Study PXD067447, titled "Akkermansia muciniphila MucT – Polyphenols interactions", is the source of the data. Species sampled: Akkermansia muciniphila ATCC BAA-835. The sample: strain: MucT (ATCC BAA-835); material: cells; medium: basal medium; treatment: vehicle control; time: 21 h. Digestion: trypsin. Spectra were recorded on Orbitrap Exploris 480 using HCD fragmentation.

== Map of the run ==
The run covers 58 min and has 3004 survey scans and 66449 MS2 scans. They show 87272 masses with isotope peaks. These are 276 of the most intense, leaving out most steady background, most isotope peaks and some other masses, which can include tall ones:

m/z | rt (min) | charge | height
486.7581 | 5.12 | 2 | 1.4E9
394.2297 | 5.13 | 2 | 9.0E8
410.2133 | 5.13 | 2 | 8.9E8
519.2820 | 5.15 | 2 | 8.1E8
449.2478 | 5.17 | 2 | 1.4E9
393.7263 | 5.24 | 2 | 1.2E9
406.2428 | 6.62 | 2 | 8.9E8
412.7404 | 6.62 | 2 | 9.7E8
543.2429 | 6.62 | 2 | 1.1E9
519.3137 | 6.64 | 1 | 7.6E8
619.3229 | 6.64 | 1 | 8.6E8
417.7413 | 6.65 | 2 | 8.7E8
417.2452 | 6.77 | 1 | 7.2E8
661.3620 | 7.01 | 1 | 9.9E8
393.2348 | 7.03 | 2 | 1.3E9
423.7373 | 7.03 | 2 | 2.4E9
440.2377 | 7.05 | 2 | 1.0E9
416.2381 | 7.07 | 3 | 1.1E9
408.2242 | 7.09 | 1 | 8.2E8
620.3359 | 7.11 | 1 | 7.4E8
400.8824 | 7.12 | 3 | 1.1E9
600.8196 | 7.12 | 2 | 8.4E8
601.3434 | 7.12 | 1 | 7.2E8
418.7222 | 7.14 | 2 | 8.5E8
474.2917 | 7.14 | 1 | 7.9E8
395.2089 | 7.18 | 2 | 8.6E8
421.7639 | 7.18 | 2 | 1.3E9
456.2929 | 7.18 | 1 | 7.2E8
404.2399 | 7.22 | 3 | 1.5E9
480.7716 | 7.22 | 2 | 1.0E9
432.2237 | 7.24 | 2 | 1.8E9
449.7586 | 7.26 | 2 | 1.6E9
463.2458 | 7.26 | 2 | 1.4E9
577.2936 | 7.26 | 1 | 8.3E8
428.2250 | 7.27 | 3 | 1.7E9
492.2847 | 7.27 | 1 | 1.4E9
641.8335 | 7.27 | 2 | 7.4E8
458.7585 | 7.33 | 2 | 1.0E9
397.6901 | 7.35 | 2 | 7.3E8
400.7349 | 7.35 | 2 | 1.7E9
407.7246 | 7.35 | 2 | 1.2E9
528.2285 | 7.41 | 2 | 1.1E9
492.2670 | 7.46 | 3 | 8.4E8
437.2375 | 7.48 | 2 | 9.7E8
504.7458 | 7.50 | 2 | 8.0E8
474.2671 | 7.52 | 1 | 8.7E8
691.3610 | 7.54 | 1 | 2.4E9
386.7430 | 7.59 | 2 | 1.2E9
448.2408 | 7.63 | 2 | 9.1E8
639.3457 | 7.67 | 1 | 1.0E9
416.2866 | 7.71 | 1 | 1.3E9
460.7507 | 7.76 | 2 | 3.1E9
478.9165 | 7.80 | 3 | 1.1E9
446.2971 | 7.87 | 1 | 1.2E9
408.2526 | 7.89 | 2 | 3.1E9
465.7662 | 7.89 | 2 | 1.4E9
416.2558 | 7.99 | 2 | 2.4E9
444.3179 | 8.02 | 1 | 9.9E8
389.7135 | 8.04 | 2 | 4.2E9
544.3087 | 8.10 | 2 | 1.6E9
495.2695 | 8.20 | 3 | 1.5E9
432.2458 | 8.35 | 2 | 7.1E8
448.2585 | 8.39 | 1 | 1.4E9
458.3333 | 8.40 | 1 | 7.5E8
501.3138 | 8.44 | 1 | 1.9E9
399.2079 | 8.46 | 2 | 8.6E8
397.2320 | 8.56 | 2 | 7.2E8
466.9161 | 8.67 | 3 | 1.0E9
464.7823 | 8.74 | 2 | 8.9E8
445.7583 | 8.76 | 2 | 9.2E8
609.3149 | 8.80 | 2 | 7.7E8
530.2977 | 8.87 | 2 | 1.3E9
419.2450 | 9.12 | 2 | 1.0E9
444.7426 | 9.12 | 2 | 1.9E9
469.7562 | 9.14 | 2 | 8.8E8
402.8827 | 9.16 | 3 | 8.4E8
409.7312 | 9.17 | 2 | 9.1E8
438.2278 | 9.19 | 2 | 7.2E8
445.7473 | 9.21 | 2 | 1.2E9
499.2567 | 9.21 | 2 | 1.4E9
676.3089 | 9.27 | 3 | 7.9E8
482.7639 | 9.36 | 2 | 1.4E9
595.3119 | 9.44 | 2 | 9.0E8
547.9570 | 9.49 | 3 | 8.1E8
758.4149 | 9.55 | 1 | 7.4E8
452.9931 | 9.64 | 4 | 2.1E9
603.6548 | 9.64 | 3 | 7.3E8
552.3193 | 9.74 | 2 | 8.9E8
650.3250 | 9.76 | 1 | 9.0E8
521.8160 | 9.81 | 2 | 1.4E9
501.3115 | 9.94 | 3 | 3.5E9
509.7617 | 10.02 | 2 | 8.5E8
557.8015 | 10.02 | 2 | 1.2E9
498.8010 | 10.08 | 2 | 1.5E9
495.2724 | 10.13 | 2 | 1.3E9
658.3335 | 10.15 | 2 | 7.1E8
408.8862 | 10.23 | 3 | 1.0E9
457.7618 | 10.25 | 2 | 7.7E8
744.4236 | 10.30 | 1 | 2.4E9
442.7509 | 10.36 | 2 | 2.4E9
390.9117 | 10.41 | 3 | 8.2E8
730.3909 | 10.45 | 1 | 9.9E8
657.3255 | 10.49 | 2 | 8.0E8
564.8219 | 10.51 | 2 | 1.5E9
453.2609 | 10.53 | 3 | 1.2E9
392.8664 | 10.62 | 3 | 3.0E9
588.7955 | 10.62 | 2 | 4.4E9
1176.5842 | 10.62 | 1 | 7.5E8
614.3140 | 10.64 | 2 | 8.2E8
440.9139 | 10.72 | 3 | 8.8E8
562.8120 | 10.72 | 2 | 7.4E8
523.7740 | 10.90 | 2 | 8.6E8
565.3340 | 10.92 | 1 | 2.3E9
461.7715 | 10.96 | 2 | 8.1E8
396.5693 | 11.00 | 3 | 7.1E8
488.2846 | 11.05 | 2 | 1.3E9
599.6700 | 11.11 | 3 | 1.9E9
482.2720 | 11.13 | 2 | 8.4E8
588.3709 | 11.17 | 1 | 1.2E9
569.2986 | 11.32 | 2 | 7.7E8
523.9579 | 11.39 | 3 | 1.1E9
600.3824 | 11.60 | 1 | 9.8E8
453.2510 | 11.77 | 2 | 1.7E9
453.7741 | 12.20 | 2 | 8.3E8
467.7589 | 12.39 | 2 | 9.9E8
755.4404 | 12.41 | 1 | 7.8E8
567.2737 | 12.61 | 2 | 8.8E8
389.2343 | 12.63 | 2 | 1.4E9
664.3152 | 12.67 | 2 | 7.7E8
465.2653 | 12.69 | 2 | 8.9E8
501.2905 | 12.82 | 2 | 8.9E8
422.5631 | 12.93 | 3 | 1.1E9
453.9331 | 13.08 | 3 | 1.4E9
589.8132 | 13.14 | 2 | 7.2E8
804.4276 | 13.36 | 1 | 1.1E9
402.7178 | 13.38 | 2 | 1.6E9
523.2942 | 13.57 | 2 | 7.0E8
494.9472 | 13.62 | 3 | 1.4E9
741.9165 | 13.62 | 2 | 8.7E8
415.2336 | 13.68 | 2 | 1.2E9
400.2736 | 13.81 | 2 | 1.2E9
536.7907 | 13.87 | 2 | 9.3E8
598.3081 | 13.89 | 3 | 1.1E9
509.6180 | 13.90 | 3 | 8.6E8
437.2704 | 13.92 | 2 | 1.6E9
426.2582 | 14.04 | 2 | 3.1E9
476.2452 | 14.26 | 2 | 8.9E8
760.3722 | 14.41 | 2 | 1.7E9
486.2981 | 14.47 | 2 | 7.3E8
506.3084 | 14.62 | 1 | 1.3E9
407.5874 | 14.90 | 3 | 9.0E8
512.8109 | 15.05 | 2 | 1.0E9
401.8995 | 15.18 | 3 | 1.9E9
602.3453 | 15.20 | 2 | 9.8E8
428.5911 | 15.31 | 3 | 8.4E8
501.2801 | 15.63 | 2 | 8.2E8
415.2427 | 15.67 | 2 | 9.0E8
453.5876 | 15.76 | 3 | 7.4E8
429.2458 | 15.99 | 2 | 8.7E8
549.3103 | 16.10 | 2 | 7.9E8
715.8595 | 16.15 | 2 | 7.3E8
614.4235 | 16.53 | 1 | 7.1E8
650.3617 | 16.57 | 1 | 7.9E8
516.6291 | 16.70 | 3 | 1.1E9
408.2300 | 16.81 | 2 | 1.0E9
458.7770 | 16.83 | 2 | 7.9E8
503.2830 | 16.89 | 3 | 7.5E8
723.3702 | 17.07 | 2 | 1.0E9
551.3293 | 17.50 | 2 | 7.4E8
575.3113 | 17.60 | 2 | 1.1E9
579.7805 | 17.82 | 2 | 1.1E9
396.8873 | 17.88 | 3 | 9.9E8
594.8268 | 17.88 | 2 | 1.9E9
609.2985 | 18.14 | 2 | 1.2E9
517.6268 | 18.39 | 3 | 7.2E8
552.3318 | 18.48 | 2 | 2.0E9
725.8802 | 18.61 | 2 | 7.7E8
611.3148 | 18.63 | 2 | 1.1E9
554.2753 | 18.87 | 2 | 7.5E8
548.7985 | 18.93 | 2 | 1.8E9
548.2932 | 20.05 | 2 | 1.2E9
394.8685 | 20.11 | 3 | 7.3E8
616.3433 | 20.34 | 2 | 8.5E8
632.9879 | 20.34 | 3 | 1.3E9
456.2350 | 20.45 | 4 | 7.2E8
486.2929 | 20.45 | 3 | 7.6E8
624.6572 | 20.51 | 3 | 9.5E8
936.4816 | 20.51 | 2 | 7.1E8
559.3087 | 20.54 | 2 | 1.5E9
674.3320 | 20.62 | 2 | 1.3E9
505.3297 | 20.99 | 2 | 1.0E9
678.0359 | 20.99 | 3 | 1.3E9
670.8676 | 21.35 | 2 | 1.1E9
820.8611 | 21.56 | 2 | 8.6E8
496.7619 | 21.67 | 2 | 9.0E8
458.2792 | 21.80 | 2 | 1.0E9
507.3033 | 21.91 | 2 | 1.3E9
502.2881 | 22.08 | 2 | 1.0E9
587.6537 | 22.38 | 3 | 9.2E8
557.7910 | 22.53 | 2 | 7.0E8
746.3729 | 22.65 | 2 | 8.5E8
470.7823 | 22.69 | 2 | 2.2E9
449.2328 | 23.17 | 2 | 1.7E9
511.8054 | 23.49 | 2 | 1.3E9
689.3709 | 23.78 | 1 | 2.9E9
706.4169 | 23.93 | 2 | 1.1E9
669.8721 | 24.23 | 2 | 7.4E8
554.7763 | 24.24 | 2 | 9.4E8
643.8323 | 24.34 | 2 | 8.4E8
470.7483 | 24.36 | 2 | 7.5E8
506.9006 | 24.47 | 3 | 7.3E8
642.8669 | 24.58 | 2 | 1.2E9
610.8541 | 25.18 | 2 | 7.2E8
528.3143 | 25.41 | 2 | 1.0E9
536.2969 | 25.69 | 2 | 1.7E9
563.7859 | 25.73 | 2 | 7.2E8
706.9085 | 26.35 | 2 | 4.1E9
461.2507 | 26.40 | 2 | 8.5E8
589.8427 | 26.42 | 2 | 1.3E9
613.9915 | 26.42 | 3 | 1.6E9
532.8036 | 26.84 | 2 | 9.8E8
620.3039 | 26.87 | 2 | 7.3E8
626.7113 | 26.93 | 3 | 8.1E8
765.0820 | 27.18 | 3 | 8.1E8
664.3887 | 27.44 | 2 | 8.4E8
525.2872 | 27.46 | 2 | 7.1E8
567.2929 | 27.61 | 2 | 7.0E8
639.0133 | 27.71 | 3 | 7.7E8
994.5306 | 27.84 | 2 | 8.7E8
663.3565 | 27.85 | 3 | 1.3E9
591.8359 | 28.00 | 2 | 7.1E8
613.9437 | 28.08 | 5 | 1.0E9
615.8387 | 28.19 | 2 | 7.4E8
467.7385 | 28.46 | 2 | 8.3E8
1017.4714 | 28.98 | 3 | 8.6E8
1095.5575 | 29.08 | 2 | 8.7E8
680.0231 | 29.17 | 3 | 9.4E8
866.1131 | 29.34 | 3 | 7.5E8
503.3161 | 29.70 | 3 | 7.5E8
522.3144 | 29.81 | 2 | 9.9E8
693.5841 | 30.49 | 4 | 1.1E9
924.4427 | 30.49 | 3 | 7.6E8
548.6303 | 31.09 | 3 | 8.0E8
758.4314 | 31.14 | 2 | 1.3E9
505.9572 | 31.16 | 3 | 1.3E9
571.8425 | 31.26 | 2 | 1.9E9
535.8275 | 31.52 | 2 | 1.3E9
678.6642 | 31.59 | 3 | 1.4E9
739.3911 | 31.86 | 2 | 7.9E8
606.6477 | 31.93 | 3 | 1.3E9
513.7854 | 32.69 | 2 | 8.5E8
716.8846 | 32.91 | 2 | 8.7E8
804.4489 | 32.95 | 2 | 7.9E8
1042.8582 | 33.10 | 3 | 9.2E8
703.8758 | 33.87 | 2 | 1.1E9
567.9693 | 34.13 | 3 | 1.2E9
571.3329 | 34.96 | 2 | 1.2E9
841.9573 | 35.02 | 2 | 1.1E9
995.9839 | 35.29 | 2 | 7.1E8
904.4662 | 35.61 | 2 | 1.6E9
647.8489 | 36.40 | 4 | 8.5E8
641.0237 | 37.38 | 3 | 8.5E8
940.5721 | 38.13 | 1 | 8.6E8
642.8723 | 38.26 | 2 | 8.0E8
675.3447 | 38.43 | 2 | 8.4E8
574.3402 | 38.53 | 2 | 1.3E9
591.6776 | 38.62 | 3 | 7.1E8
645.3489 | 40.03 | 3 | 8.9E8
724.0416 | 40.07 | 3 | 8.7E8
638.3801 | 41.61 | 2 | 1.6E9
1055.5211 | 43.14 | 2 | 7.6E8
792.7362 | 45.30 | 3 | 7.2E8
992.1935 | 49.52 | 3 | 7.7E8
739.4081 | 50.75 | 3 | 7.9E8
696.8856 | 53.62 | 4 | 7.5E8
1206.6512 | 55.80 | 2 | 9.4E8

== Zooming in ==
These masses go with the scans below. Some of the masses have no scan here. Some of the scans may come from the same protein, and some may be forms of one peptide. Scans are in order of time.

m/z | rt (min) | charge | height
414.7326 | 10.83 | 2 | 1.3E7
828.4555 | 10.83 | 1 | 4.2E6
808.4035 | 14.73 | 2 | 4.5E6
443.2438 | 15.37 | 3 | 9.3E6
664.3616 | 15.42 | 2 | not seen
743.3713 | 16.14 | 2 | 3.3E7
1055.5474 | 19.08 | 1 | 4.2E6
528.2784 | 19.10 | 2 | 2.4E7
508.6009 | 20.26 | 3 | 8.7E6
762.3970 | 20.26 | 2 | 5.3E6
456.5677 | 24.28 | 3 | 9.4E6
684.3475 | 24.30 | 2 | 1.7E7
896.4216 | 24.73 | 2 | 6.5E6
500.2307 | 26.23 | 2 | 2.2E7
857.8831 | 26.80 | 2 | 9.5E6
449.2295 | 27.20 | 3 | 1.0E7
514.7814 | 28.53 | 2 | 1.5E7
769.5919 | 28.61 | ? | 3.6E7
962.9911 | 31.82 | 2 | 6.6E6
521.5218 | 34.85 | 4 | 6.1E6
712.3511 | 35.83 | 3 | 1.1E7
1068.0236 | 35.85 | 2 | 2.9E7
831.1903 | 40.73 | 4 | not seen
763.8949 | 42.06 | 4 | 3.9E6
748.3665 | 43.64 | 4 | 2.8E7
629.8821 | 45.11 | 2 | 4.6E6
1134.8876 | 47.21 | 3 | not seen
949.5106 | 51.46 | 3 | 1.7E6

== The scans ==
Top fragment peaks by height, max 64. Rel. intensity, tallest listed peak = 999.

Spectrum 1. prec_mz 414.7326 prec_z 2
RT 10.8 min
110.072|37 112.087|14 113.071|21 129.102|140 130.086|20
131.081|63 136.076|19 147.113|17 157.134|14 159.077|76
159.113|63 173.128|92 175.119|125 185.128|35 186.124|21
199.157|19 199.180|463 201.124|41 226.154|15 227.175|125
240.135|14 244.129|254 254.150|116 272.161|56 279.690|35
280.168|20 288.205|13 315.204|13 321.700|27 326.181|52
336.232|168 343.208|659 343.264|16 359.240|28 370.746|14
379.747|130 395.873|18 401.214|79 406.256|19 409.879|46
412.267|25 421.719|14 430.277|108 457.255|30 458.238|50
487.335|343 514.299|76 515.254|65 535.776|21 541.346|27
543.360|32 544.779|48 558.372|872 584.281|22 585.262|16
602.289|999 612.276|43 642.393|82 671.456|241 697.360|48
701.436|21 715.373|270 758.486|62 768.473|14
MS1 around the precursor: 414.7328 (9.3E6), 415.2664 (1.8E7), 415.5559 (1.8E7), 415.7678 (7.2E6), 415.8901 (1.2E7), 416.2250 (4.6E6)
Peptide candidates:
  ILSGDPAR, 99%
Protein: Peptidase M28 (Amuc_0134, B2ULT4)
Interpreted peaks: 602.289 (y6+), 343.208 (y3+), 199.180 (a2+), 715.373 (y7+), 175.119 (y1+), 227.175 (b2+), 173.128 (internal LS-CO), 515.254 (y5+), 326.181 (y3-NH3+), 458.238 (y4+), 697.360 (y7-H2O+), 201.124 (internal LS), 584.281 (y6-H2O+), 585.262 (y6-NH3+), 112.087 (R-NH3 immonium)
Probably co-isolated: ASIAALRK, charge 2, m/z 415.27; its peaks: 147.113 (y1+), 159.077 (b2+), 272.161 (b3+), 487.335 (y4+), 558.372 (y5+), 671.456 (y6+), 758.486 (y7+)

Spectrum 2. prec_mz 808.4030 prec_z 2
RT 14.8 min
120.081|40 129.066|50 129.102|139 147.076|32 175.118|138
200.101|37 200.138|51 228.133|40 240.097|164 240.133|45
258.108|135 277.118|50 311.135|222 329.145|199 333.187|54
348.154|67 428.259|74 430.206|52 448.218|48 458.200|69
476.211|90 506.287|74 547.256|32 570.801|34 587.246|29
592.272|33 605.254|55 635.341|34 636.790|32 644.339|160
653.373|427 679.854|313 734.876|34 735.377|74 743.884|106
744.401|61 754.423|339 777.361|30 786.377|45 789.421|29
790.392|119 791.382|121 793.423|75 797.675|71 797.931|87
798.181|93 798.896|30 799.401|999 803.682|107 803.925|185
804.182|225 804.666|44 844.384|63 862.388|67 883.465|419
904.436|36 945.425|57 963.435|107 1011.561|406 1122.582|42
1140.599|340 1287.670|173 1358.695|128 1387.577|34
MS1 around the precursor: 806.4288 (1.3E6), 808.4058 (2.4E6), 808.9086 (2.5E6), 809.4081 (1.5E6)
Peptide candidates:
  EQAFEKETPQGPVR, 90%
Protein: Peptidase M28 (Amuc_0134, B2ULT4)
Interpreted peaks: 799.401 (p-H2O++), 653.373 (y6+), 883.465 (y8+), 1011.561 (y9+), 1140.599 (y10+), 754.423 (y7+), 679.854 (y12++), 311.135 (b3-H2O+), 329.145 (b3+), 1287.670 (y11+), 240.097 (b2-H2O+), 644.339 (y11++), 175.118 (y1+), 258.108 (b2+), 1358.695 (y12+), 963.435 (b8+), 743.884 (y13++), 476.211 (b4+), 506.287 (y9++), 428.259 (y4+), 735.377 (y13-NH3++), 458.200 (b4-H2O+), 862.388 (b7+), 348.154 (internal AFE), 844.384 (b7-H2O+), 945.425 (b8-H2O+), 605.254 (b5+), 277.118 (internal FE), 448.218 (a4+), 1122.582 (y10-H2O+), 120.081 (F immonium), 200.101 (internal QA), 635.341 (y11-H2O++), 570.801 (y10++), 734.876 (y13-H2O++), 587.246 (b5-H2O+)

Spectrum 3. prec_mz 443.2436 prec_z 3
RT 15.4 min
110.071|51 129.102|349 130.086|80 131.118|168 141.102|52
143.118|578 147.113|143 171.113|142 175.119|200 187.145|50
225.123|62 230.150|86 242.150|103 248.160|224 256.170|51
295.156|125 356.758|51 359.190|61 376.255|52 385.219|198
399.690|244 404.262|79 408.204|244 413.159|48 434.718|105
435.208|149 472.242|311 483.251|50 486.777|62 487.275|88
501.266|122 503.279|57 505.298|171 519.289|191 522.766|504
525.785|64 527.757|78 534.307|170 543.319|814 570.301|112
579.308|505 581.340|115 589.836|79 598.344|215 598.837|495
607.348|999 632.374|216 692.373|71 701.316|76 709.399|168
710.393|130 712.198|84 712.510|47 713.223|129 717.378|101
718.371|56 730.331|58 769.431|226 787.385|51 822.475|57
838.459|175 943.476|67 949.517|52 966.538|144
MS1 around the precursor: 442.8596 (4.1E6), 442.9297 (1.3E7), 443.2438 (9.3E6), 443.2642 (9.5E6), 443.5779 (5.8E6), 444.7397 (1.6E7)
Peptide candidates:
  GLLTC[+71.0371]HIDTKR, 90%
Protein: Peptidase M28 (Amuc_0134, B2ULT4)
Interpreted peaks: 143.118 (a2+), 579.308 (y9++), 522.766 (y8++), 472.242 (y7++), 769.431 (y6+), 632.374 (y5+), 175.119 (y1+), 385.219 (y6++), 519.289 (y4+), 171.113 (b2+), 570.301 (y9-H2O++), 404.262 (y3+), 943.476 (y7+), 110.071 (H immonium), 413.159 (internal TC[+71.0371]H)

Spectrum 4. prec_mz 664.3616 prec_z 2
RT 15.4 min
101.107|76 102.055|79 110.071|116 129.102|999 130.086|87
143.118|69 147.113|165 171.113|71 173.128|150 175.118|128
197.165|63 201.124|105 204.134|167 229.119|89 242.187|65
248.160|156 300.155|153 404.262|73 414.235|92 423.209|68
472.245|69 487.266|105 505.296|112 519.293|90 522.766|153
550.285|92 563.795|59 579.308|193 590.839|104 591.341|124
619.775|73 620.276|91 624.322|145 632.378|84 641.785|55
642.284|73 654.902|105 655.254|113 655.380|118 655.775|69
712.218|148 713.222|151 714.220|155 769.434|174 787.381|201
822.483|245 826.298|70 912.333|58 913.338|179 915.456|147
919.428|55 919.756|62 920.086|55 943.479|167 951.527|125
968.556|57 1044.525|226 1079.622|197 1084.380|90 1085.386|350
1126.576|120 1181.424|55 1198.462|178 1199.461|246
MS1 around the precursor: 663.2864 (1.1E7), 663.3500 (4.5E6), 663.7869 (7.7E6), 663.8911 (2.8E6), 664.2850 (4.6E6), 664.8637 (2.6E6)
The same neutral mass as scan 3, at another charge and at about the same time. Recurring here: scan 3's y3+, y4+, y5+, y6+, y7+, y7++, y8++ and y9++.
Peptide candidates:
  GLLTC[+71.0371]HIDTKR, 90%
Protein: Peptidase M28 (Amuc_0134, B2ULT4)
Interpreted peaks: 1044.525 (y8+), 579.308 (y9++), 769.434 (y6+), 943.479 (y7+), 522.766 (y8++), 175.118 (y1+), 110.071 (H immonium), 519.293 (y4+), 632.378 (y5+), 101.107 (K immonium), 404.262 (y3+), 171.113 (b2+), 472.245 (y7++), 143.118 (a2+)

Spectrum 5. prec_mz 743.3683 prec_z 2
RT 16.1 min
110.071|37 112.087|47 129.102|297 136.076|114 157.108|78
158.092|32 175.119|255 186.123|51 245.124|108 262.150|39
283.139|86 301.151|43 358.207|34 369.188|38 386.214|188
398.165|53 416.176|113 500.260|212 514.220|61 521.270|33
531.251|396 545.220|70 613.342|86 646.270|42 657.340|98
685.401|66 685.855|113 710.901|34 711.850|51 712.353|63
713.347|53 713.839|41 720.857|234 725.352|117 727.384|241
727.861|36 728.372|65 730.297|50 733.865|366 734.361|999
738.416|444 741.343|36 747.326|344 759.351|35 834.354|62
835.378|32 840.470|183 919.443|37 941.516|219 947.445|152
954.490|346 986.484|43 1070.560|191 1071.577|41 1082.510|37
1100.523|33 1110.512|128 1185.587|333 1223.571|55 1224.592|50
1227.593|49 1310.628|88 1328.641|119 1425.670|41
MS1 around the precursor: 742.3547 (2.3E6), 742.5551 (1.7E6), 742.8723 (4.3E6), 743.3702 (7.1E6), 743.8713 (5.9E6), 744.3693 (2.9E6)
Peptide candidates:
  DGKDETLNINPNR, 99%
Protein: DUF4340 domain-containing protein (Amuc_0006, B2UL64)
Interpreted peaks: 734.361 (p-H2O++), 1185.587 (y10+), 175.119 (y1+), 727.384 (y6+), 941.516 (y8+), 500.260 (y4+), 1070.560 (y9+), 386.214 (y3+), 840.470 (y7+), 685.855 (y12++), 416.176 (b4+), 657.340 (y11++), 283.139 (b3-H2O+), 613.342 (y5+), 157.108 (y1-H2O+), 545.220 (b5+), 398.165 (b4-H2O+), 186.123 (internal GK), 112.087 (R-NH3 immonium), 301.151 (b3+), 986.484 (b9+), 646.270 (b6+), 369.188 (y3-NH3+), 1082.510 (b10-H2O+), 741.343 (b7-H2O+), 759.351 (b7+), 1100.523 (b10+), 158.092 (y1-NH3+)
Probably co-isolated: RTGTDTDSIYISR, charge 2, m/z 742.87; its peaks: 262.150 (y2+), 531.251 (b5+), 738.416 (y6+), 747.326 (b7+), 834.354 (b8+), 947.445 (b9+), 954.490 (y8+), 1110.512 (b10+), 1227.593 (y11+), 1310.628 (b12+), 1328.641 (y12+)

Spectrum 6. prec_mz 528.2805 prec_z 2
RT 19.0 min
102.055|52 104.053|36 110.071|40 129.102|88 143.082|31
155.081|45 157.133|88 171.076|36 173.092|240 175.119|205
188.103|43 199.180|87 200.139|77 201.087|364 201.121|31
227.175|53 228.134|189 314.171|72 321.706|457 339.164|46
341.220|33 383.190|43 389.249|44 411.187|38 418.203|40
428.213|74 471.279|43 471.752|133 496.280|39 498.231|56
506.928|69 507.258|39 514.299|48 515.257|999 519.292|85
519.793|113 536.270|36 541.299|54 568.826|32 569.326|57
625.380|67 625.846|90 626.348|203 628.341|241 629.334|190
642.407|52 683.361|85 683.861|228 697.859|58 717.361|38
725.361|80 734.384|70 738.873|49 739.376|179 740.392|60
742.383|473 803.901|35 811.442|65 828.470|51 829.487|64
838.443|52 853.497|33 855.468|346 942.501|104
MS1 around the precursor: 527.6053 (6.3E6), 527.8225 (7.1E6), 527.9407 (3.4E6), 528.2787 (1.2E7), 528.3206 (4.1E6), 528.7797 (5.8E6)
Peptide candidates:
  AELNLPQDR, 99%
Protein: UDP-N-acetylglucosamine--N-acetylmuramyl-(pentapeptide) pyrophosphoryl-undecaprenol N-acetylglucosamine transferase (murG, B2UPW1)
Interpreted peaks: 515.257 (y4+), 742.383 (y6+), 201.087 (b2+), 855.468 (y7+), 628.341 (y5+), 173.092 (a2+), 175.119 (y1+), 228.134 (internal LN), 725.361 (y6-NH3+), 200.139 (internal LN-CO), 428.213 (b4+), 314.171 (b3+), 498.231 (y4-NH3+), 541.299 (b5+), 102.055 (E immonium), 838.443 (y7-NH3+), 418.203 (y3+), 411.187 (b4-NH3+), 341.220 (internal LNL)

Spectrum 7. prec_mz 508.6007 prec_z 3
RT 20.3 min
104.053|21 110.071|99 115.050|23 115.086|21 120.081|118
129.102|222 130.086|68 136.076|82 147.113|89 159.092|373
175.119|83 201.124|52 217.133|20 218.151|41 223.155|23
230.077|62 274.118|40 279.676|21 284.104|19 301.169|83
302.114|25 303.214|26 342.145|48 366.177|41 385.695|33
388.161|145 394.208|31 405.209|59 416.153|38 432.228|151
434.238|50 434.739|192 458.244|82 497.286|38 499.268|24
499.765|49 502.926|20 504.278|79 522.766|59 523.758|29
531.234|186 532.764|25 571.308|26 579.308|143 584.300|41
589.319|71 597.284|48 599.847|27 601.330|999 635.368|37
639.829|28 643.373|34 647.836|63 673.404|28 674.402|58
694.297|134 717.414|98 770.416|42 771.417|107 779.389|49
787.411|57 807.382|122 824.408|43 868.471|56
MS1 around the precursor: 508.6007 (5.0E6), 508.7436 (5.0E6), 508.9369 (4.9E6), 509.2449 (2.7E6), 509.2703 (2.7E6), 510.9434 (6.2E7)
Peptide candidates:
  RQMDYLKEELAK, 99%
Protein: Peptidase M28 (Amuc_0134, B2ULT4)
Interpreted peaks: 129.102 (y1-H2O+), 531.234 (b4+), 694.297 (b5+), 807.382 (b6+), 717.414 (y6+), 147.113 (y1+), 136.076 (Y immonium), 589.319 (y5+), 130.086 (y1-NH3+), 201.124 (y2-NH3+), 779.389 (a6+), 597.284 (b9++), 218.151 (y2+), 497.286 (y8++), 523.758 (b8-H2O++), 571.308 (y5-H2O+), 532.764 (b8++), 104.053 (M immonium), 502.926 (p-NH3+++)
Probably co-isolated: GGDWPVTER, charge 2, m/z 508.74; its peaks: 115.050 (b2+), 175.119 (y1+), 230.077 (b3+), 405.209 (y3+), 416.153 (b4+), 504.278 (y4+), 601.330 (y5+), 787.411 (y6+)

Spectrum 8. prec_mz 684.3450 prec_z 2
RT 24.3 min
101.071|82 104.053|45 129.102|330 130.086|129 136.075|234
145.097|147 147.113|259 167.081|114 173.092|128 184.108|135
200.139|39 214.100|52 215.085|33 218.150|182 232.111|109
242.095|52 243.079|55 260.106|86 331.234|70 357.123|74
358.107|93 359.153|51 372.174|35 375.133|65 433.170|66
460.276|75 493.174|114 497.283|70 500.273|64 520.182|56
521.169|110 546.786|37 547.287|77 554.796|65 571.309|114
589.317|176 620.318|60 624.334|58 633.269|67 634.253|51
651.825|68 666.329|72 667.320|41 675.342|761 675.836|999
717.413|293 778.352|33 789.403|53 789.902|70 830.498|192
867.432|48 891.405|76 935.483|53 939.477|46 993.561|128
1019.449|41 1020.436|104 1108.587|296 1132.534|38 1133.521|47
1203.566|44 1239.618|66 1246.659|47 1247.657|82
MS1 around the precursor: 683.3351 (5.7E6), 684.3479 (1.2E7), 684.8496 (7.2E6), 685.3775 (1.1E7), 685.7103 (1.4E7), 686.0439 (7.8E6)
Against scan 7, this peptide measures about 156.10 Da lighter. Shared peaks include scan 7's y1+, y2+, y5+, y6+ and y8++. Shifted by that mass: that scan's b4+ to 375.133 (b3+ here).
Peptide candidates:
  QMDYLKEELAK, 99%
Protein: Peptidase M28 (Amuc_0134, B2ULT4)
Interpreted peaks: 675.836 (p-NH3++), 675.342 (p-H2O++), 129.102 (y1-H2O+), 1108.587 (y9+), 717.413 (y6+), 147.113 (y1+), 136.075 (Y immonium), 830.498 (y7+), 218.150 (y2+), 589.317 (y5+), 130.086 (y1-NH3+), 993.561 (y8+), 571.309 (y5-H2O+), 521.169 (b4-NH3+), 232.111 (a2+), 1020.436 (b8-NH3+), 358.107 (b3-NH3+), 260.106 (b2+), 101.071 (a1+), 460.276 (y4+), 357.123 (b3-H2O+), 331.234 (y3+), 497.283 (y8++), 633.269 (b5-H2O+), 1239.618 (y10+), 375.133 (b3+), 554.796 (y9++), 500.273 (internal LKEE), 620.318 (y10++), 520.182 (b4-H2O+), 243.079 (b2-NH3+), 242.095 (b2-H2O+), 634.253 (b5-NH3+), 1133.521 (b9-NH3+), 104.053 (M immonium), 1203.566 (b10-H2O+), 1019.449 (b8-H2O+), 200.139 (y2-H2O+), 1132.534 (b9-H2O+), 372.174 (internal EEL)

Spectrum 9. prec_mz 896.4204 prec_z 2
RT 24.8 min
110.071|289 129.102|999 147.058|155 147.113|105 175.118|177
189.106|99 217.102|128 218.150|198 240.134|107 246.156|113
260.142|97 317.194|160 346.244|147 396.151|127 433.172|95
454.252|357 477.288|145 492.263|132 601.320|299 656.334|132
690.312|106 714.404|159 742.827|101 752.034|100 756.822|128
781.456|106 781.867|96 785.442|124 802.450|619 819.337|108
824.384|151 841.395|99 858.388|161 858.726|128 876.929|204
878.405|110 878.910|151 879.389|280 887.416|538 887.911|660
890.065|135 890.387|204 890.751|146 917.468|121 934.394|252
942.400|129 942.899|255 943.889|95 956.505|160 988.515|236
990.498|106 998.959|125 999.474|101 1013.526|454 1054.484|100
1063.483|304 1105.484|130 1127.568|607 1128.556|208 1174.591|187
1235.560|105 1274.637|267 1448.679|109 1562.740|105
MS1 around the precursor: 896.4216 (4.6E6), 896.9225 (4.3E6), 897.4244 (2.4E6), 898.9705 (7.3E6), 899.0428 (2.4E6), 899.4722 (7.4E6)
Peptide candidates:
  QTNC[+71.0371]FNGGNALFHAAR, 90%
Protein: Peptidase M28 (Amuc_0134, B2ULT4)
Interpreted peaks: 887.911 (p-NH3++), 1127.568 (y11+), 887.416 (p-H2O++), 1013.526 (y10+), 454.252 (y4+), 601.320 (y5+), 110.071 (H immonium), 1274.637 (y12+), 175.118 (y1+), 317.194 (y3+), 956.505 (y9+), 714.404 (y6+), 785.442 (y7+), 246.156 (y2+), 1448.679 (y13+), 1562.740 (y14+), 781.867 (y14++)

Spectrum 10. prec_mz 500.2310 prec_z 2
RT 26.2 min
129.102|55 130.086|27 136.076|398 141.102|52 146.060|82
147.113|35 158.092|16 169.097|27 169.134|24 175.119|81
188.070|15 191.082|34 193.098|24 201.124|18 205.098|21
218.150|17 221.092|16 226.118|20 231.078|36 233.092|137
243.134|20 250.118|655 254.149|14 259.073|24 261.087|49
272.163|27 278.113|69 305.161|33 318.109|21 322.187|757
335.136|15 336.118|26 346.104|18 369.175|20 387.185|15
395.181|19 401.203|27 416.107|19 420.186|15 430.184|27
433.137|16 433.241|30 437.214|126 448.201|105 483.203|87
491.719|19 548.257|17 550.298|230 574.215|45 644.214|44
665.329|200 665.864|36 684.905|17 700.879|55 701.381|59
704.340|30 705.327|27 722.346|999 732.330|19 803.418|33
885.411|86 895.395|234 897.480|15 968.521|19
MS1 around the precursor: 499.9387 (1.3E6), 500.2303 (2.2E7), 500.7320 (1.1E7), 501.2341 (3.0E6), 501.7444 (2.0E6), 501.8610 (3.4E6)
Peptide candidates:
  NYGDLDFR, 99%
Protein: UDP-N-acetylglucosamine--N-acetylmuramyl-(pentapeptide) pyrophosphoryl-undecaprenol N-acetylglucosamine transferase (murG, B2UPW1)
Interpreted peaks: 722.346 (y6+), 322.187 (y2+), 250.118 (a2+), 136.076 (Y immonium), 550.298 (y4+), 665.329 (y5+), 437.214 (y3+), 885.411 (y7+), 175.119 (y1+), 278.113 (b2+), 261.087 (b2-NH3+), 305.161 (y2-NH3+), 704.340 (y6-H2O+), 336.118 (internal YGD), 193.098 (internal YG-CO), 318.109 (b3-NH3+), 491.719 (p-NH3++), 221.092 (internal YG), 158.092 (y1-NH3+), 433.137 (b4-NH3+), 335.136 (b3+), 420.186 (y3-NH3+)

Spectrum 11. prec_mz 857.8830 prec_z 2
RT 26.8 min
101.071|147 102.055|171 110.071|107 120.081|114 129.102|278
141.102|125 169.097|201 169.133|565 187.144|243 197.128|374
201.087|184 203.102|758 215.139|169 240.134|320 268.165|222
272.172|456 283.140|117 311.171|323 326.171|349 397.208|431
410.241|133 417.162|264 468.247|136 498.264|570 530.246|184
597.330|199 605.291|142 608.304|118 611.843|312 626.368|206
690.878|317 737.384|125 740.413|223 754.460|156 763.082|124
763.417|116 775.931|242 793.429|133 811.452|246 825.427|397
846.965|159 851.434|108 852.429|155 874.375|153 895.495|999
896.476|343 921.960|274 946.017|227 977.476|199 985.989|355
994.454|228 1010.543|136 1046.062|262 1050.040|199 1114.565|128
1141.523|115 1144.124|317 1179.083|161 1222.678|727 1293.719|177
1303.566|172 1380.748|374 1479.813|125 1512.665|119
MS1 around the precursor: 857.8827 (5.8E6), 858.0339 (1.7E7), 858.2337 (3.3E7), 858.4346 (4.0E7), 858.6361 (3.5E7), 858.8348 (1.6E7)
Peptide candidates:
  KAFEEPYEFQDQPS, 90%
Protein: Uncharacterized protein (Amuc_0118, B2ULR9)
Interpreted peaks: 203.102 (y2+), 994.454 (b8+), 102.055 (E immonium), 101.071 (Q immonium), 605.291 (b5+), 1512.665 (b12+), 1141.523 (b9+), 120.081 (F immonium)

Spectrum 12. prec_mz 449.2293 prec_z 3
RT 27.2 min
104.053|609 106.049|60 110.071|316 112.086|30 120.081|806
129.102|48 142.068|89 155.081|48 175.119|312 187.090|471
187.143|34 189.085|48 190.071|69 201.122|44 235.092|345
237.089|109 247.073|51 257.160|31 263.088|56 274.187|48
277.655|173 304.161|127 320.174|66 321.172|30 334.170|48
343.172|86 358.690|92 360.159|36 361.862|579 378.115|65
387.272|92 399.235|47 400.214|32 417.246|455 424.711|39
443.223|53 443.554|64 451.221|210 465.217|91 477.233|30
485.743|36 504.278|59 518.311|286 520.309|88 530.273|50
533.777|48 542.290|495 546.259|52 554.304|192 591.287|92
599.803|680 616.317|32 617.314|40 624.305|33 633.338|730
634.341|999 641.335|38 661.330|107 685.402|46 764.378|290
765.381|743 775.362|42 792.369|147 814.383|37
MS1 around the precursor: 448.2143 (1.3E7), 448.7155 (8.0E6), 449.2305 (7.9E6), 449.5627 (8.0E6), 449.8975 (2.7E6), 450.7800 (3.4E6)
Peptide candidates:
  FDLREMHLER, 99%
Protein: DUF4340 domain-containing protein (Amuc_0006, B2UL64)
Interpreted peaks: 120.081 (F immonium), 599.803 (y9++), 104.053 (M immonium), 361.862 (y8+++), 542.290 (y8++), 417.246 (y3+), 110.071 (H immonium), 175.119 (y1+), 554.304 (y4+), 277.655 (y4++), 792.369 (b6+), 304.161 (y2+), 661.330 (b5+), 591.287 (y9-NH3++), 465.217 (b7++), 343.172 (y5++), 443.554 (p-NH3+++), 443.223 (p-H2O+++), 530.273 (internal LREM), 533.777 (y8-NH3++), 334.170 (y5-H2O++), 399.235 (y3-H2O+), 814.383 (y6+), 485.743 (y7++), 400.214 (y3-NH3+), 477.233 (y7-NH3++), 112.086 (R-NH3 immonium)
Probably co-isolated: MMDMLVR, charge 2, m/z 448.21; its peaks: 263.088 (b2+), 274.187 (y2+), 378.115 (b3+), 387.272 (y3+), 518.311 (y4+), 633.338 (y5+), 764.378 (y6+)

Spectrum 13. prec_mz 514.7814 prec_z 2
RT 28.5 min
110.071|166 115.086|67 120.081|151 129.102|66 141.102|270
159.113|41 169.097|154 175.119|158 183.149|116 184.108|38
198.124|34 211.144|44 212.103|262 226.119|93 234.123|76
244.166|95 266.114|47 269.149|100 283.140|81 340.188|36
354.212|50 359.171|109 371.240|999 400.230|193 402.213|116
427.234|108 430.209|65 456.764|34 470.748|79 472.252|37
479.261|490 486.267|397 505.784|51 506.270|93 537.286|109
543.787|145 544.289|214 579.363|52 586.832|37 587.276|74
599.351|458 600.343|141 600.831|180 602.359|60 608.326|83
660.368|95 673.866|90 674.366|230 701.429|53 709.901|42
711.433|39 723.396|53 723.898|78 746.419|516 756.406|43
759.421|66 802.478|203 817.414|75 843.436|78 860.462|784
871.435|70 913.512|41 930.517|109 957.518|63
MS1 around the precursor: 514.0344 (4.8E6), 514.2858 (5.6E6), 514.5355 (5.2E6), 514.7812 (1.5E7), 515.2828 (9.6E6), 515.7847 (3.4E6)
Peptide candidates:
  APNFLDPVR, 99%
Protein: Peptidase M28 (Amuc_0134, B2ULT4)
Interpreted peaks: 371.240 (y3+), 860.462 (y7+), 746.419 (y6+), 479.261 (y8++), 599.351 (y5+), 486.267 (y4+), 141.102 (a2+), 212.103 (internal PN), 175.119 (y1+), 169.097 (b2+), 120.081 (F immonium), 402.213 (a4+), 359.171 (internal PNF), 506.270 (p-NH3++), 283.140 (b3+), 470.748 (y8-NH3++), 843.436 (y7-NH3+), 430.209 (b4+), 957.518 (y8+), 354.212 (y3-NH3+), 266.114 (b3-NH3+), 184.108 (internal PN-CO), 472.252 (internal PNFL)

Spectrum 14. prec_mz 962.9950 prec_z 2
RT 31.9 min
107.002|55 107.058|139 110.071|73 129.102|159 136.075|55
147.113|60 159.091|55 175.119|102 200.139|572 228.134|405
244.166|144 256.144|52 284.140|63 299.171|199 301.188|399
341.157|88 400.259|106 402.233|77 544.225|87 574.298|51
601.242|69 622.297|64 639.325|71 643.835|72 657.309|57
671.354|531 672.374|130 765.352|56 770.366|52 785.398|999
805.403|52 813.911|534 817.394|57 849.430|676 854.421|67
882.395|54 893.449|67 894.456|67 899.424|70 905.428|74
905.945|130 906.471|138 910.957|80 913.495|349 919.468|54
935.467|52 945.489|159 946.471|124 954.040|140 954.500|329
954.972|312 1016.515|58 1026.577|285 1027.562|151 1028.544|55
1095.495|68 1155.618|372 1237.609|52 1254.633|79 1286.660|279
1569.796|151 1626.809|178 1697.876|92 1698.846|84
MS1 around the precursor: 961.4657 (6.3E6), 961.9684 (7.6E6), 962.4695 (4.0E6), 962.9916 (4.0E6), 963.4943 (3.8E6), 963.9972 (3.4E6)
Peptide candidates:
  DKNEARAELNLPQDRR, 25%
  another sequence or form, 75%
Protein: UDP-N-acetylglucosamine--N-acetylmuramyl-(pentapeptide) pyrophosphoryl-undecaprenol N-acetylglucosamine transferase (murG, B2UPW1), if the peptide is right
Interpreted peaks: 785.398 (b7+), 671.354 (y5+), 954.500 (p-NH3++), 175.119 (y1+), 1254.633 (b11+), 1237.609 (b11-NH3+), 574.298 (y4+)

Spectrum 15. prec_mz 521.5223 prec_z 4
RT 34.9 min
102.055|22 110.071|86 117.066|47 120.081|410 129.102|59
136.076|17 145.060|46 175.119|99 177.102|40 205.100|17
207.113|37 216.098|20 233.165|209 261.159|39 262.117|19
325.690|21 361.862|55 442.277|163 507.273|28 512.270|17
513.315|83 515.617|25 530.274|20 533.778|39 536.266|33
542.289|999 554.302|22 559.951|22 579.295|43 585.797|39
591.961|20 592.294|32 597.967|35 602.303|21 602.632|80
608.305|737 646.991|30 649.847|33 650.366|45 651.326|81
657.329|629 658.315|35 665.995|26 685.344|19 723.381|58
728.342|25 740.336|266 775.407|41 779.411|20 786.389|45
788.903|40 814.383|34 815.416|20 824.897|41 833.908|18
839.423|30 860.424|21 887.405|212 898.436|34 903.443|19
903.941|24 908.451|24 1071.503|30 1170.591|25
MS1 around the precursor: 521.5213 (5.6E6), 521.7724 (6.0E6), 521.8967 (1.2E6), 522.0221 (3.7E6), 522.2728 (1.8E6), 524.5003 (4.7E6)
Relative to scan 12, this peptide measures about 737.39 Da heavier. The peaks in common include scan 12's y1+, y4+, y6+, y8++ and y8+++. Shifted by that mass, divided by the ion's charge: scan 12's b7++ to 833.908 (b13++ here).
Peptide candidates:
  LFSFSRFDLREMHLER, 90%
Protein: DUF4340 domain-containing protein (Amuc_0006, B2UL64)
Interpreted peaks: 542.289 (y8++), 608.305 (y14+++), 657.329 (y15+++), 120.081 (F immonium), 233.165 (a2+), 175.119 (y1+), 110.071 (H immonium), 361.862 (y8+++), 786.389 (y12-NH3++), 579.295 (y13+++), 824.897 (b13-H2O++), 261.159 (b2+), 533.778 (y8-NH3++), 814.383 (y6+), 903.941 (y14-NH3++ isotope), 554.302 (y4+), 102.055 (E immonium), 530.274 (y12+++), 685.344 (y5+), 903.443 (y14-NH3++), 833.908 (b13++)

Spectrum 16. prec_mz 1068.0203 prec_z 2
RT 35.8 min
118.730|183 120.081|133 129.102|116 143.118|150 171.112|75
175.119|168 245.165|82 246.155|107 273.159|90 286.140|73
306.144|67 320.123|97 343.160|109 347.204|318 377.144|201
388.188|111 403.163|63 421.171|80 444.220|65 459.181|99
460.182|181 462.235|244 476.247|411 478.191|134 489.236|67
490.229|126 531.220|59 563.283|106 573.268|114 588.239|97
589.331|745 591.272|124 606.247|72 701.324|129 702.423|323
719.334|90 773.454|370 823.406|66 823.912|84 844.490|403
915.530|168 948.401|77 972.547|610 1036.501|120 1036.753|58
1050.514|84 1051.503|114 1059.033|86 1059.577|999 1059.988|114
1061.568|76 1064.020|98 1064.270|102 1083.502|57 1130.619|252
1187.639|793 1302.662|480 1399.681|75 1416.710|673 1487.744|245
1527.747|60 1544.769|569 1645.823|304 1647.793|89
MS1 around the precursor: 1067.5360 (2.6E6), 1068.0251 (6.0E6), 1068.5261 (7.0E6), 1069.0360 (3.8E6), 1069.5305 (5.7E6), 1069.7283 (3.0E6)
Peptide candidates:
  GIDGFTGANDGASGAAAILETAR, 99%
Protein: Peptidase M28 (Amuc_0134, B2ULT4)
Interpreted peaks: 1059.577 (y11+), 1187.639 (y13+), 589.331 (y5+), 1416.710 (y15+), 972.547 (y10+), 1544.769 (y17+), 1302.662 (y14+), 476.247 (y4+), 844.490 (y8+), 773.454 (y7+), 702.423 (y6+), 347.204 (y3+), 1645.823 (y18+), 1130.619 (y12+), 1487.744 (y16+), 462.235 (a5+), 915.530 (y9+), 175.119 (y1+), 143.118 (a2+), 120.081 (F immonium), 701.324 (b8-H2O+), 490.229 (b5+), 591.272 (b6+), 573.268 (b6-H2O+), 343.160 (b4+), 246.155 (y2+), 563.283 (a6+), 320.123 (internal DGF), 719.334 (b8+), 823.912 (y18++ isotope), 421.171 (internal DGFT), 948.401 (b10+), 1399.681 (y15-NH3+), 171.112 (b2+), 286.140 (b3+), 306.144 (internal GFT), 823.406 (y18++), 1527.747 (y17-NH3+)

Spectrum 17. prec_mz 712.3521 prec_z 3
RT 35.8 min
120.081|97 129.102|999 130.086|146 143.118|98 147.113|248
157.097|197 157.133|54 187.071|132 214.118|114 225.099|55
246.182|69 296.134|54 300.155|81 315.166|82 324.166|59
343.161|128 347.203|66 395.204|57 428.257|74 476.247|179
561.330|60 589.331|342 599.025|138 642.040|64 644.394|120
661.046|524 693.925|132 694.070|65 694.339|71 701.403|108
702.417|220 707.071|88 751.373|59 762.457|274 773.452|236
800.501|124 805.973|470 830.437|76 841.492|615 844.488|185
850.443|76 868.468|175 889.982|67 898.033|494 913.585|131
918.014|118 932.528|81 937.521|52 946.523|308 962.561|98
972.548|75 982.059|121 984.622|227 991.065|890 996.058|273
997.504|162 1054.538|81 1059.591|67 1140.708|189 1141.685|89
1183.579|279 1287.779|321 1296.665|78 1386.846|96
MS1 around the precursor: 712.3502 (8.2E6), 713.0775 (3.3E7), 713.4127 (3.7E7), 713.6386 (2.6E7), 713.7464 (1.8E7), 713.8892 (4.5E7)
The same neutral mass as scan 16, at another charge and at about the same time. Shared peaks include scan 16's b4+, y3+, y4+, y5+, y6+, y7+, y8+ and y10+.
Peptide candidates:
  GIDGFTGANDGASGAAAILETAR, 90%
Protein: Peptidase M28 (Amuc_0134, B2ULT4)
Interpreted peaks: 589.331 (y5+), 773.452 (y7+), 702.417 (y6+), 844.488 (y8+), 476.247 (y4+), 343.161 (b4+), 143.118 (a2+), 120.081 (F immonium), 315.166 (a4+), 972.548 (y10+), 347.203 (y3+)
Probably co-isolated: GVGELASHVFGVAISRPTLVK, charge 3, m/z 713.08; its peaks: 147.113 (y1+), 157.097 (b2+), 214.118 (b3+), 246.182 (y2+), 751.373 (b8+), 800.501 (y7+), 850.443 (b9+), 913.585 (y8+), 984.622 (y9+), 997.504 (b10+), 1054.538 (b11+), 1140.708 (y11+), 1287.779 (y12+), 1386.846 (y13+)

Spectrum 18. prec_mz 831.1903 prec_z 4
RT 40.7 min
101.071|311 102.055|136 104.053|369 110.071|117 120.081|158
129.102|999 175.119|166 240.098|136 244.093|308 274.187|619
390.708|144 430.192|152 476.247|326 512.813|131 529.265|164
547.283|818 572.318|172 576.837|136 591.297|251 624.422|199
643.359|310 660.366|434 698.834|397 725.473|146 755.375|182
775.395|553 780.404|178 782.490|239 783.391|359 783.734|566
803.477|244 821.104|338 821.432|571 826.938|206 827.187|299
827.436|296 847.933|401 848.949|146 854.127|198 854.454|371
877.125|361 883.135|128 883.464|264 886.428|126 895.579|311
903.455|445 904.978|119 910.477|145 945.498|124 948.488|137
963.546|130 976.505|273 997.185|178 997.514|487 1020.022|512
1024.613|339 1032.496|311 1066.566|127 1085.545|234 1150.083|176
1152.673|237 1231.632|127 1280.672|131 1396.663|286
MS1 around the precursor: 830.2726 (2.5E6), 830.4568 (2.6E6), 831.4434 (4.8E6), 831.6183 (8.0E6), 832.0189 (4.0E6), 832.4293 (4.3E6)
Peptide candidates:
  IRQILTGLEQMSGSIGKLPQDFEHAVNSPR, 99%
Protein: Glycosyl transferase family 2 (Amuc_1892, B2UN95)
Interpreted peaks: 1020.022 (y19++), 847.933 (y15++), 698.834 (y12++), 104.053 (M immonium), 1024.613 (b9+), 101.071 (Q immonium), 895.579 (b8+), 643.359 (y6+), 827.187 (p-NH3++++ isotope), 827.436 (p-NH3++++ 2nd isotope), 1396.663 (y12+), 976.505 (y18++), 782.490 (b7+), 1152.673 (b10+), 1085.545 (y20++), 826.938 (p-NH3++++), 624.422 (b5+), 755.375 (y13++), 780.404 (y7+), 572.318 (y5+), 175.119 (y1+), 120.081 (F immonium), 725.473 (b6+), 390.708 (y7++), 102.055 (E immonium), 576.837 (b10++), 512.813 (b9++), 963.546 (b18++), 110.071 (H immonium)
Probably co-isolated: SDKPGSIITEDLKLHDHLGYQLVSVQDMEQDIASDVR, charge 5, m/z 831.22; its peaks: 274.187 (y2+), 476.247 (y4+), 547.283 (y5+), 660.366 (y6+), 775.395 (y7+), 903.455 (y8+), 1032.496 (y9+)

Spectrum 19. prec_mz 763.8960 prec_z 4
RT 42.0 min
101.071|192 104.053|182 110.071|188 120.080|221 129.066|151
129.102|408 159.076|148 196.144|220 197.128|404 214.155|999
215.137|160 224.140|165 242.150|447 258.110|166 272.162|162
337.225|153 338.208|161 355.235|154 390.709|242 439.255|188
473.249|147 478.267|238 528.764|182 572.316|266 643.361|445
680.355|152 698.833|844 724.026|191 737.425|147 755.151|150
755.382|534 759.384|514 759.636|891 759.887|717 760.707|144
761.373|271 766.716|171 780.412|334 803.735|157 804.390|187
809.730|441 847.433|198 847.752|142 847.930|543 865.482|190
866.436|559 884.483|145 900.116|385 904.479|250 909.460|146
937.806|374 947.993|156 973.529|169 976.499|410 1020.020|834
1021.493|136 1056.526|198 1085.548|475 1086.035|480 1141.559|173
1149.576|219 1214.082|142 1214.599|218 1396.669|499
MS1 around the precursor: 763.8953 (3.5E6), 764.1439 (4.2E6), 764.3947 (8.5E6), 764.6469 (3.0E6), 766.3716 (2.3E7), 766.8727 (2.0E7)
Relative to scan 18, this peptide measures about 269.18 Da lighter. Recurring here: scan 18's y7++, y12+, y12++, y13++, y15++, y18++, y19++ and y20++. Moved by the same mass: that scan's b5+ to 355.235 (b3+ here).
Peptide candidates:
  QILTGLEQMSGSIGKLPQDFEHAVNSPR, 99%
Protein: Glycosyl transferase family 2 (Amuc_1892, B2UN95)
Interpreted peaks: 214.155 (a2+), 759.636 (p-NH3++++), 698.833 (y12++), 1020.020 (y19++), 759.887 (p-NH3++++ isotope), 866.436 (y24+++), 847.930 (y15++), 755.382 (y13++), 759.384 (p-H2O++++), 1396.669 (y12+), 1085.548 (y20++), 242.150 (b2+), 643.361 (y6+), 809.730 (y22+++), 976.499 (y18++), 900.116 (y25+++), 937.806 (y26+++), 780.412 (y7+), 572.316 (y5+), 904.479 (y16++), 390.709 (y7++), 120.080 (F immonium), 1149.576 (y21++), 847.433 (y23+++), 1056.526 (y9+), 101.071 (a1+), 724.026 (y20+++), 865.482 (b8-H2O+), 110.071 (H immonium), 439.255 (b4-NH3+), 528.764 (y9++), 104.053 (M immonium), 1141.559 (b11-NH3+), 766.716 (y21+++), 258.110 (internal EQ), 224.140 (b2-H2O+), 272.162 (internal LTG), 338.208 (b3-NH3+), 947.993 (y17++), 355.235 (b3+), 337.225 (b3-H2O+), 680.355 (y19+++), 159.076 (internal TG), 737.425 (b7-H2O+), 473.249 (y4+), 909.460 (y8+), 1214.082 (y22++)

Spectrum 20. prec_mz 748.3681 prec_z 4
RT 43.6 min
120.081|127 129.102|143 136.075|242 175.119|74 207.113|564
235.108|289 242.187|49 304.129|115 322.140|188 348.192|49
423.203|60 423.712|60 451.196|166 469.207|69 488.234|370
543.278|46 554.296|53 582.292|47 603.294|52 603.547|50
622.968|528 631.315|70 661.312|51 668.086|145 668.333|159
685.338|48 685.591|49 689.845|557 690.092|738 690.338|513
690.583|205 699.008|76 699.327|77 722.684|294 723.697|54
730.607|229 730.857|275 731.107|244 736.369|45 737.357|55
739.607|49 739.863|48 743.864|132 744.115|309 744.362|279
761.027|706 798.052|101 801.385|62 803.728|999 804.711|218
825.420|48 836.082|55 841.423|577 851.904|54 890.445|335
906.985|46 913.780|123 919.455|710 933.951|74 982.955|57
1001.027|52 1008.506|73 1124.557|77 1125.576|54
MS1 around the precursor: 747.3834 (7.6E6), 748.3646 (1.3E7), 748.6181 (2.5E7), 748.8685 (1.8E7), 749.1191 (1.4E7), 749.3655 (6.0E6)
Peptide candidates:
  AYSFLKDALDFTMQRVEERENGSQR, 99%
Protein: Uncharacterized protein (Amuc_0118, B2ULR9)
Interpreted peaks: 803.728 (y20+++), 690.092 (y23++++ isotope), 919.455 (y23+++), 761.027 (y19+++), 841.423 (y21+++), 207.113 (a2+), 689.845 (y23++++), 622.968 (y15+++), 690.338 (y23++++ 2nd isotope), 488.234 (y8++), 890.445 (y22+++), 744.115 (p-NH3++++), 722.684 (y18+++), 235.108 (b2+), 744.362 (y12++), 730.857 (y24++++ isotope), 731.107 (y24++++ 2nd isotope), 136.075 (Y immonium), 730.607 (y24++++), 690.583 (y23++++ 3rd isotope), 322.140 (b3+), 451.196 (b4-H2O+), 668.333 (y22++++ isotope), 668.086 (y22++++), 743.864 (p-H2O++++), 120.081 (F immonium), 304.129 (b3-H2O+), 1124.557 (b10+), 699.008 (y17+++), 933.951 (y15++), 175.119 (y1+), 1008.506 (b17++), 469.207 (b4+), 801.385 (y13-NH3++), 423.712 (y7++), 982.955 (y16-NH3++), 851.904 (y14-NH3++), 554.296 (a5+), 661.312 (y16+++), 348.192 (internal SFL), 242.187 (internal LK), 825.420 (b7+), 582.292 (b5+)

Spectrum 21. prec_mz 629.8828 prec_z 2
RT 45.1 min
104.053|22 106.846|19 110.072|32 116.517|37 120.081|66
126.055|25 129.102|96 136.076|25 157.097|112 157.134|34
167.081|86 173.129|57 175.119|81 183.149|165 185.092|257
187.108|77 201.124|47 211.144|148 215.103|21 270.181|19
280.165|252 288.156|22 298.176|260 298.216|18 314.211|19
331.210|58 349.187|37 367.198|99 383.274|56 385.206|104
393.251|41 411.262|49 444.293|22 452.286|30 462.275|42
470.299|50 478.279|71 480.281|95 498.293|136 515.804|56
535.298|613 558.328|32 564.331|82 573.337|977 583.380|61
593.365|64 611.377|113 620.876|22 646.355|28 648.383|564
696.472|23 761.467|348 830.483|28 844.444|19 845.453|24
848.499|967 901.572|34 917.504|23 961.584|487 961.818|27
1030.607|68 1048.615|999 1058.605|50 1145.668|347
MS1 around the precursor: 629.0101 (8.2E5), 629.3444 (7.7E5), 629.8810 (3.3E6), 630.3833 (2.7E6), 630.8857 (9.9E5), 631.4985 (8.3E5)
Peptide candidates:
  IPSLSLLGFGVR, 99%
Protein: UDP-N-acetylglucosamine--N-acetylmuramyl-(pentapeptide) pyrophosphoryl-undecaprenol N-acetylglucosamine transferase (murG, B2UPW1)
Interpreted peaks: 1048.615 (y10+), 573.337 (y11++), 848.499 (y8+), 535.298 (y5+), 648.383 (y6+), 961.584 (y9+), 761.467 (y7+), 1145.668 (y11+), 298.176 (b3+), 185.092 (internal PS), 280.165 (b3-H2O+), 183.149 (a2+), 211.144 (b2+), 498.293 (b5+), 611.377 (b6+), 157.097 (internal GV), 385.206 (internal PSLS), 129.102 (internal GV-CO), 480.281 (b5-H2O+), 167.081 (internal PS-H2O), 564.331 (y11-H2O++), 175.119 (y1+), 478.279 (y4+), 1030.607 (y10-H2O+), 120.081 (F immonium), 593.365 (b6-H2O+), 583.380 (a6+), 331.210 (y3+), 173.129 (internal SL-CO), 515.804 (y10-H2O++), 470.299 (a5+), 411.262 (b4+), 201.124 (internal SL), 393.251 (b4-H2O+), 830.483 (y8-H2O+), 288.156 (internal SLS), 620.876 (p-H2O++), 270.181 (a3+)

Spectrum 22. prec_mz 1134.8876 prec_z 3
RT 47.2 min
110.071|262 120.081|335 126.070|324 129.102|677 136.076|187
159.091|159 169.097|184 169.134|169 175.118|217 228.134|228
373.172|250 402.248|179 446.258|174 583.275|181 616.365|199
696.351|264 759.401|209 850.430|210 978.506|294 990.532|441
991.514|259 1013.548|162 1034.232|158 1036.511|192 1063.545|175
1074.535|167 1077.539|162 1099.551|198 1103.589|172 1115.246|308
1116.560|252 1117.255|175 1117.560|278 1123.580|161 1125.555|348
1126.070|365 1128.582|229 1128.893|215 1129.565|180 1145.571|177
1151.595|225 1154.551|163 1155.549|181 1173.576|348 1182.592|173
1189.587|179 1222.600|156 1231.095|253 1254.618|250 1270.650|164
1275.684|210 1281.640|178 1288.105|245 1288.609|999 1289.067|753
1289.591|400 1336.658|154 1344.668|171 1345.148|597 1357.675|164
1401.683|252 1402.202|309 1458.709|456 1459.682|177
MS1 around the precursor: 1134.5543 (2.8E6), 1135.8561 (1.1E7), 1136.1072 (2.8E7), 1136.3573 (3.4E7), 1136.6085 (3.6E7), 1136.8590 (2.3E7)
Peptide candidates:
  GVDTLNLIDDFQDGNWWHTSKDN[+0.9840]IGILGEK picked at isotope +1, 60%
  another sequence or form, 40%
Protein: Peptidase M28 (Amuc_0134, B2ULT4), if the peptide is right
Interpreted peaks: 1288.609 (y22++), 129.102 (a2+), 1345.148 (y23++), 1458.709 (y25++), 1173.576 (y20++), 120.081 (F immonium), 978.506 (y17++), 696.351 (b7-NH3+), 110.071 (H immonium), 1231.095 (y21++), 1401.683 (y24++), 373.172 (b4+), 1128.893 (p-NH3+++), 1275.684 (y12+), 616.365 (y6+), 583.275 (b6-NH3+), 446.258 (y4+), 159.091 (W immonium)

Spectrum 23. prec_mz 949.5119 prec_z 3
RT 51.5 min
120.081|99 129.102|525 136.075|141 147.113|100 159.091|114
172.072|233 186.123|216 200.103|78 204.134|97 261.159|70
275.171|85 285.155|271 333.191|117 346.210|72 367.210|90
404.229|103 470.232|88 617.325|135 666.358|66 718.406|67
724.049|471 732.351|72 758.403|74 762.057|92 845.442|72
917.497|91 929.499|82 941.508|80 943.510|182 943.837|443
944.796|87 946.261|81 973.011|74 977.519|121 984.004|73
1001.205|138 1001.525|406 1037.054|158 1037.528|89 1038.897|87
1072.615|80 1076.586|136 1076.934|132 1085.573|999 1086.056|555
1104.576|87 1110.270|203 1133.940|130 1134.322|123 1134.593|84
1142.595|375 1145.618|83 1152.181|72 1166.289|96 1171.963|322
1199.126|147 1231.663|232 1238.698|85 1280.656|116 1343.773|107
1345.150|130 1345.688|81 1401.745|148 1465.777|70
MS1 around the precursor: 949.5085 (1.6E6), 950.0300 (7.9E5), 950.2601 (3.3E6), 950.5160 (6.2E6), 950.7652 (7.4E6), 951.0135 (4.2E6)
Peptide candidates:
  QAGKPTVAILDNAYMKDLLTDALAWK, 90%
Protein: DUF4340 domain-containing protein (Amuc_0006, B2UL64)
Interpreted peaks: 129.102 (y1-H2O+), 943.837 (p-NH3+++), 1231.663 (y22++), 943.510 (p-H2O+++), 136.075 (Y immonium), 333.191 (y2+), 159.091 (W immonium), 404.229 (y3+), 147.113 (y1+), 367.210 (b4-H2O+), 1145.618 (y10+), 200.103 (b2+)
Probably co-isolated: NGLNATLLAKLEYLNPAGSVKDRIAQAMIDAAEAAGK, charge 4, m/z 950.27; its peaks: 172.072 (b2+), 204.134 (y2+), 275.171 (y3+), 285.155 (b3+), 346.210 (y4+), 617.325 (y7+), 732.351 (y8+), 845.442 (y9+)

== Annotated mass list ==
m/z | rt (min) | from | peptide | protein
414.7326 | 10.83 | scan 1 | ILSGDPAR | Peptidase M28 (B2ULT4)
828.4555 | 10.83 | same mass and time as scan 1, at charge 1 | ILSGDPAR | Peptidase M28 (B2ULT4)
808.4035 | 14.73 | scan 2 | EQAFEKETPQGPVR | Peptidase M28 (B2ULT4)
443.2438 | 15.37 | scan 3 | GLLTC[+71.0371]HIDTKR | Peptidase M28 (B2ULT4)
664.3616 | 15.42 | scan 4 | GLLTC[+71.0371]HIDTKR | Peptidase M28 (B2ULT4)
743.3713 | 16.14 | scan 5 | DGKDETLNINPNR | DUF4340 domain-containing protein (B2UL64)
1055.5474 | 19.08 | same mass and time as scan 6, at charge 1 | AELNLPQDR | murG
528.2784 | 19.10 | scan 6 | AELNLPQDR | murG
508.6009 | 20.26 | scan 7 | RQMDYLKEELAK | Peptidase M28 (B2ULT4)
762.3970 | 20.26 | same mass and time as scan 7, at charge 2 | RQMDYLKEELAK | Peptidase M28 (B2ULT4)
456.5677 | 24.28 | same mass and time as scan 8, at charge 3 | QMDYLKEELAK | Peptidase M28 (B2ULT4)
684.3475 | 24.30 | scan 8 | QMDYLKEELAK | Peptidase M28 (B2ULT4)
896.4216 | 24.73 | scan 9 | QTNC[+71.0371]FNGGNALFHAAR | Peptidase M28 (B2ULT4)
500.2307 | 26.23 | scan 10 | NYGDLDFR | murG
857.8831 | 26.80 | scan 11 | KAFEEPYEFQDQPS | Uncharacterized protein (B2ULR9)
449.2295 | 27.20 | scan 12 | FDLREMHLER | DUF4340 domain-containing protein (B2UL64)
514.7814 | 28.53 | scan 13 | APNFLDPVR | Peptidase M28 (B2ULT4)
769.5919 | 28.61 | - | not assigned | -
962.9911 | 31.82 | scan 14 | DKNEARAELNLPQDRR (only a guess) | murG, if the peptide is right
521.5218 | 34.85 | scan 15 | LFSFSRFDLREMHLER | DUF4340 domain-containing protein (B2UL64)
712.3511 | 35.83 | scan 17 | GIDGFTGANDGASGAAAILETAR | Peptidase M28 (B2ULT4)
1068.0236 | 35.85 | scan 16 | GIDGFTGANDGASGAAAILETAR | Peptidase M28 (B2ULT4)
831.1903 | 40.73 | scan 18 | IRQILTGLEQMSGSIGKLPQDFEHAVNSPR | Glycosyl transferase family 2 (B2UN95)
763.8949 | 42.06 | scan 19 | QILTGLEQMSGSIGKLPQDFEHAVNSPR | Glycosyl transferase family 2 (B2UN95)
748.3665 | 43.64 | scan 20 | AYSFLKDALDFTMQRVEERENGSQR | Uncharacterized protein (B2ULR9)
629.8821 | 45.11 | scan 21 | IPSLSLLGFGVR | murG
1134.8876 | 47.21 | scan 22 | GVDTLNLIDDFQDGNWWHTSKDN[+0.9840]IGILGEK picked at isotope +1 (uncertain) | Peptidase M28 (B2ULT4), if the peptide is right
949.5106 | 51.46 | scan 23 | QAGKPTVAILDNAYMKDLLTDALAWK | DUF4340 domain-containing protein (B2UL64)

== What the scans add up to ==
- Scans 1, 2, 3, 4, 7, 8, 9, 13, 16 and 17: 8 peptides of Peptidase M28 (Amuc_0134, B2ULT4). These scans cover residues 37-52, 68-79, 86-99 and 110-160 of its 314 residues. Scan 22 may belong here too.
- Scans 5, 12, 15 and 23: 4 peptides of DUF4340 domain-containing protein (Amuc_0006, B2UL64). These scans cover residues 490-515, 519-534 and 557-569 of its 684 residues.
- Scans 6, 10 and 21: 3 peptides of UDP-N-acetylglucosamine--N-acetylmuramyl-(pentapeptide) pyrophosphoryl-undecaprenol N-acetylglucosamine transferase (murG, B2UPW1). These scans cover residues 57-64, 74-85 and 188-196 of its 374 residues. Scan 14 may belong here too.
- Scans 11 and 20: 2 peptides of Uncharacterized protein (Amuc_0118, B2ULR9). These scans cover residues 24-48 and 118-131 of its 131 residues.
- Scans 18 and 19: 2 peptides of Glycosyl transferase family 2 (Amuc_1892, B2UN95). These scans cover residues 232-261 of its 277 residues.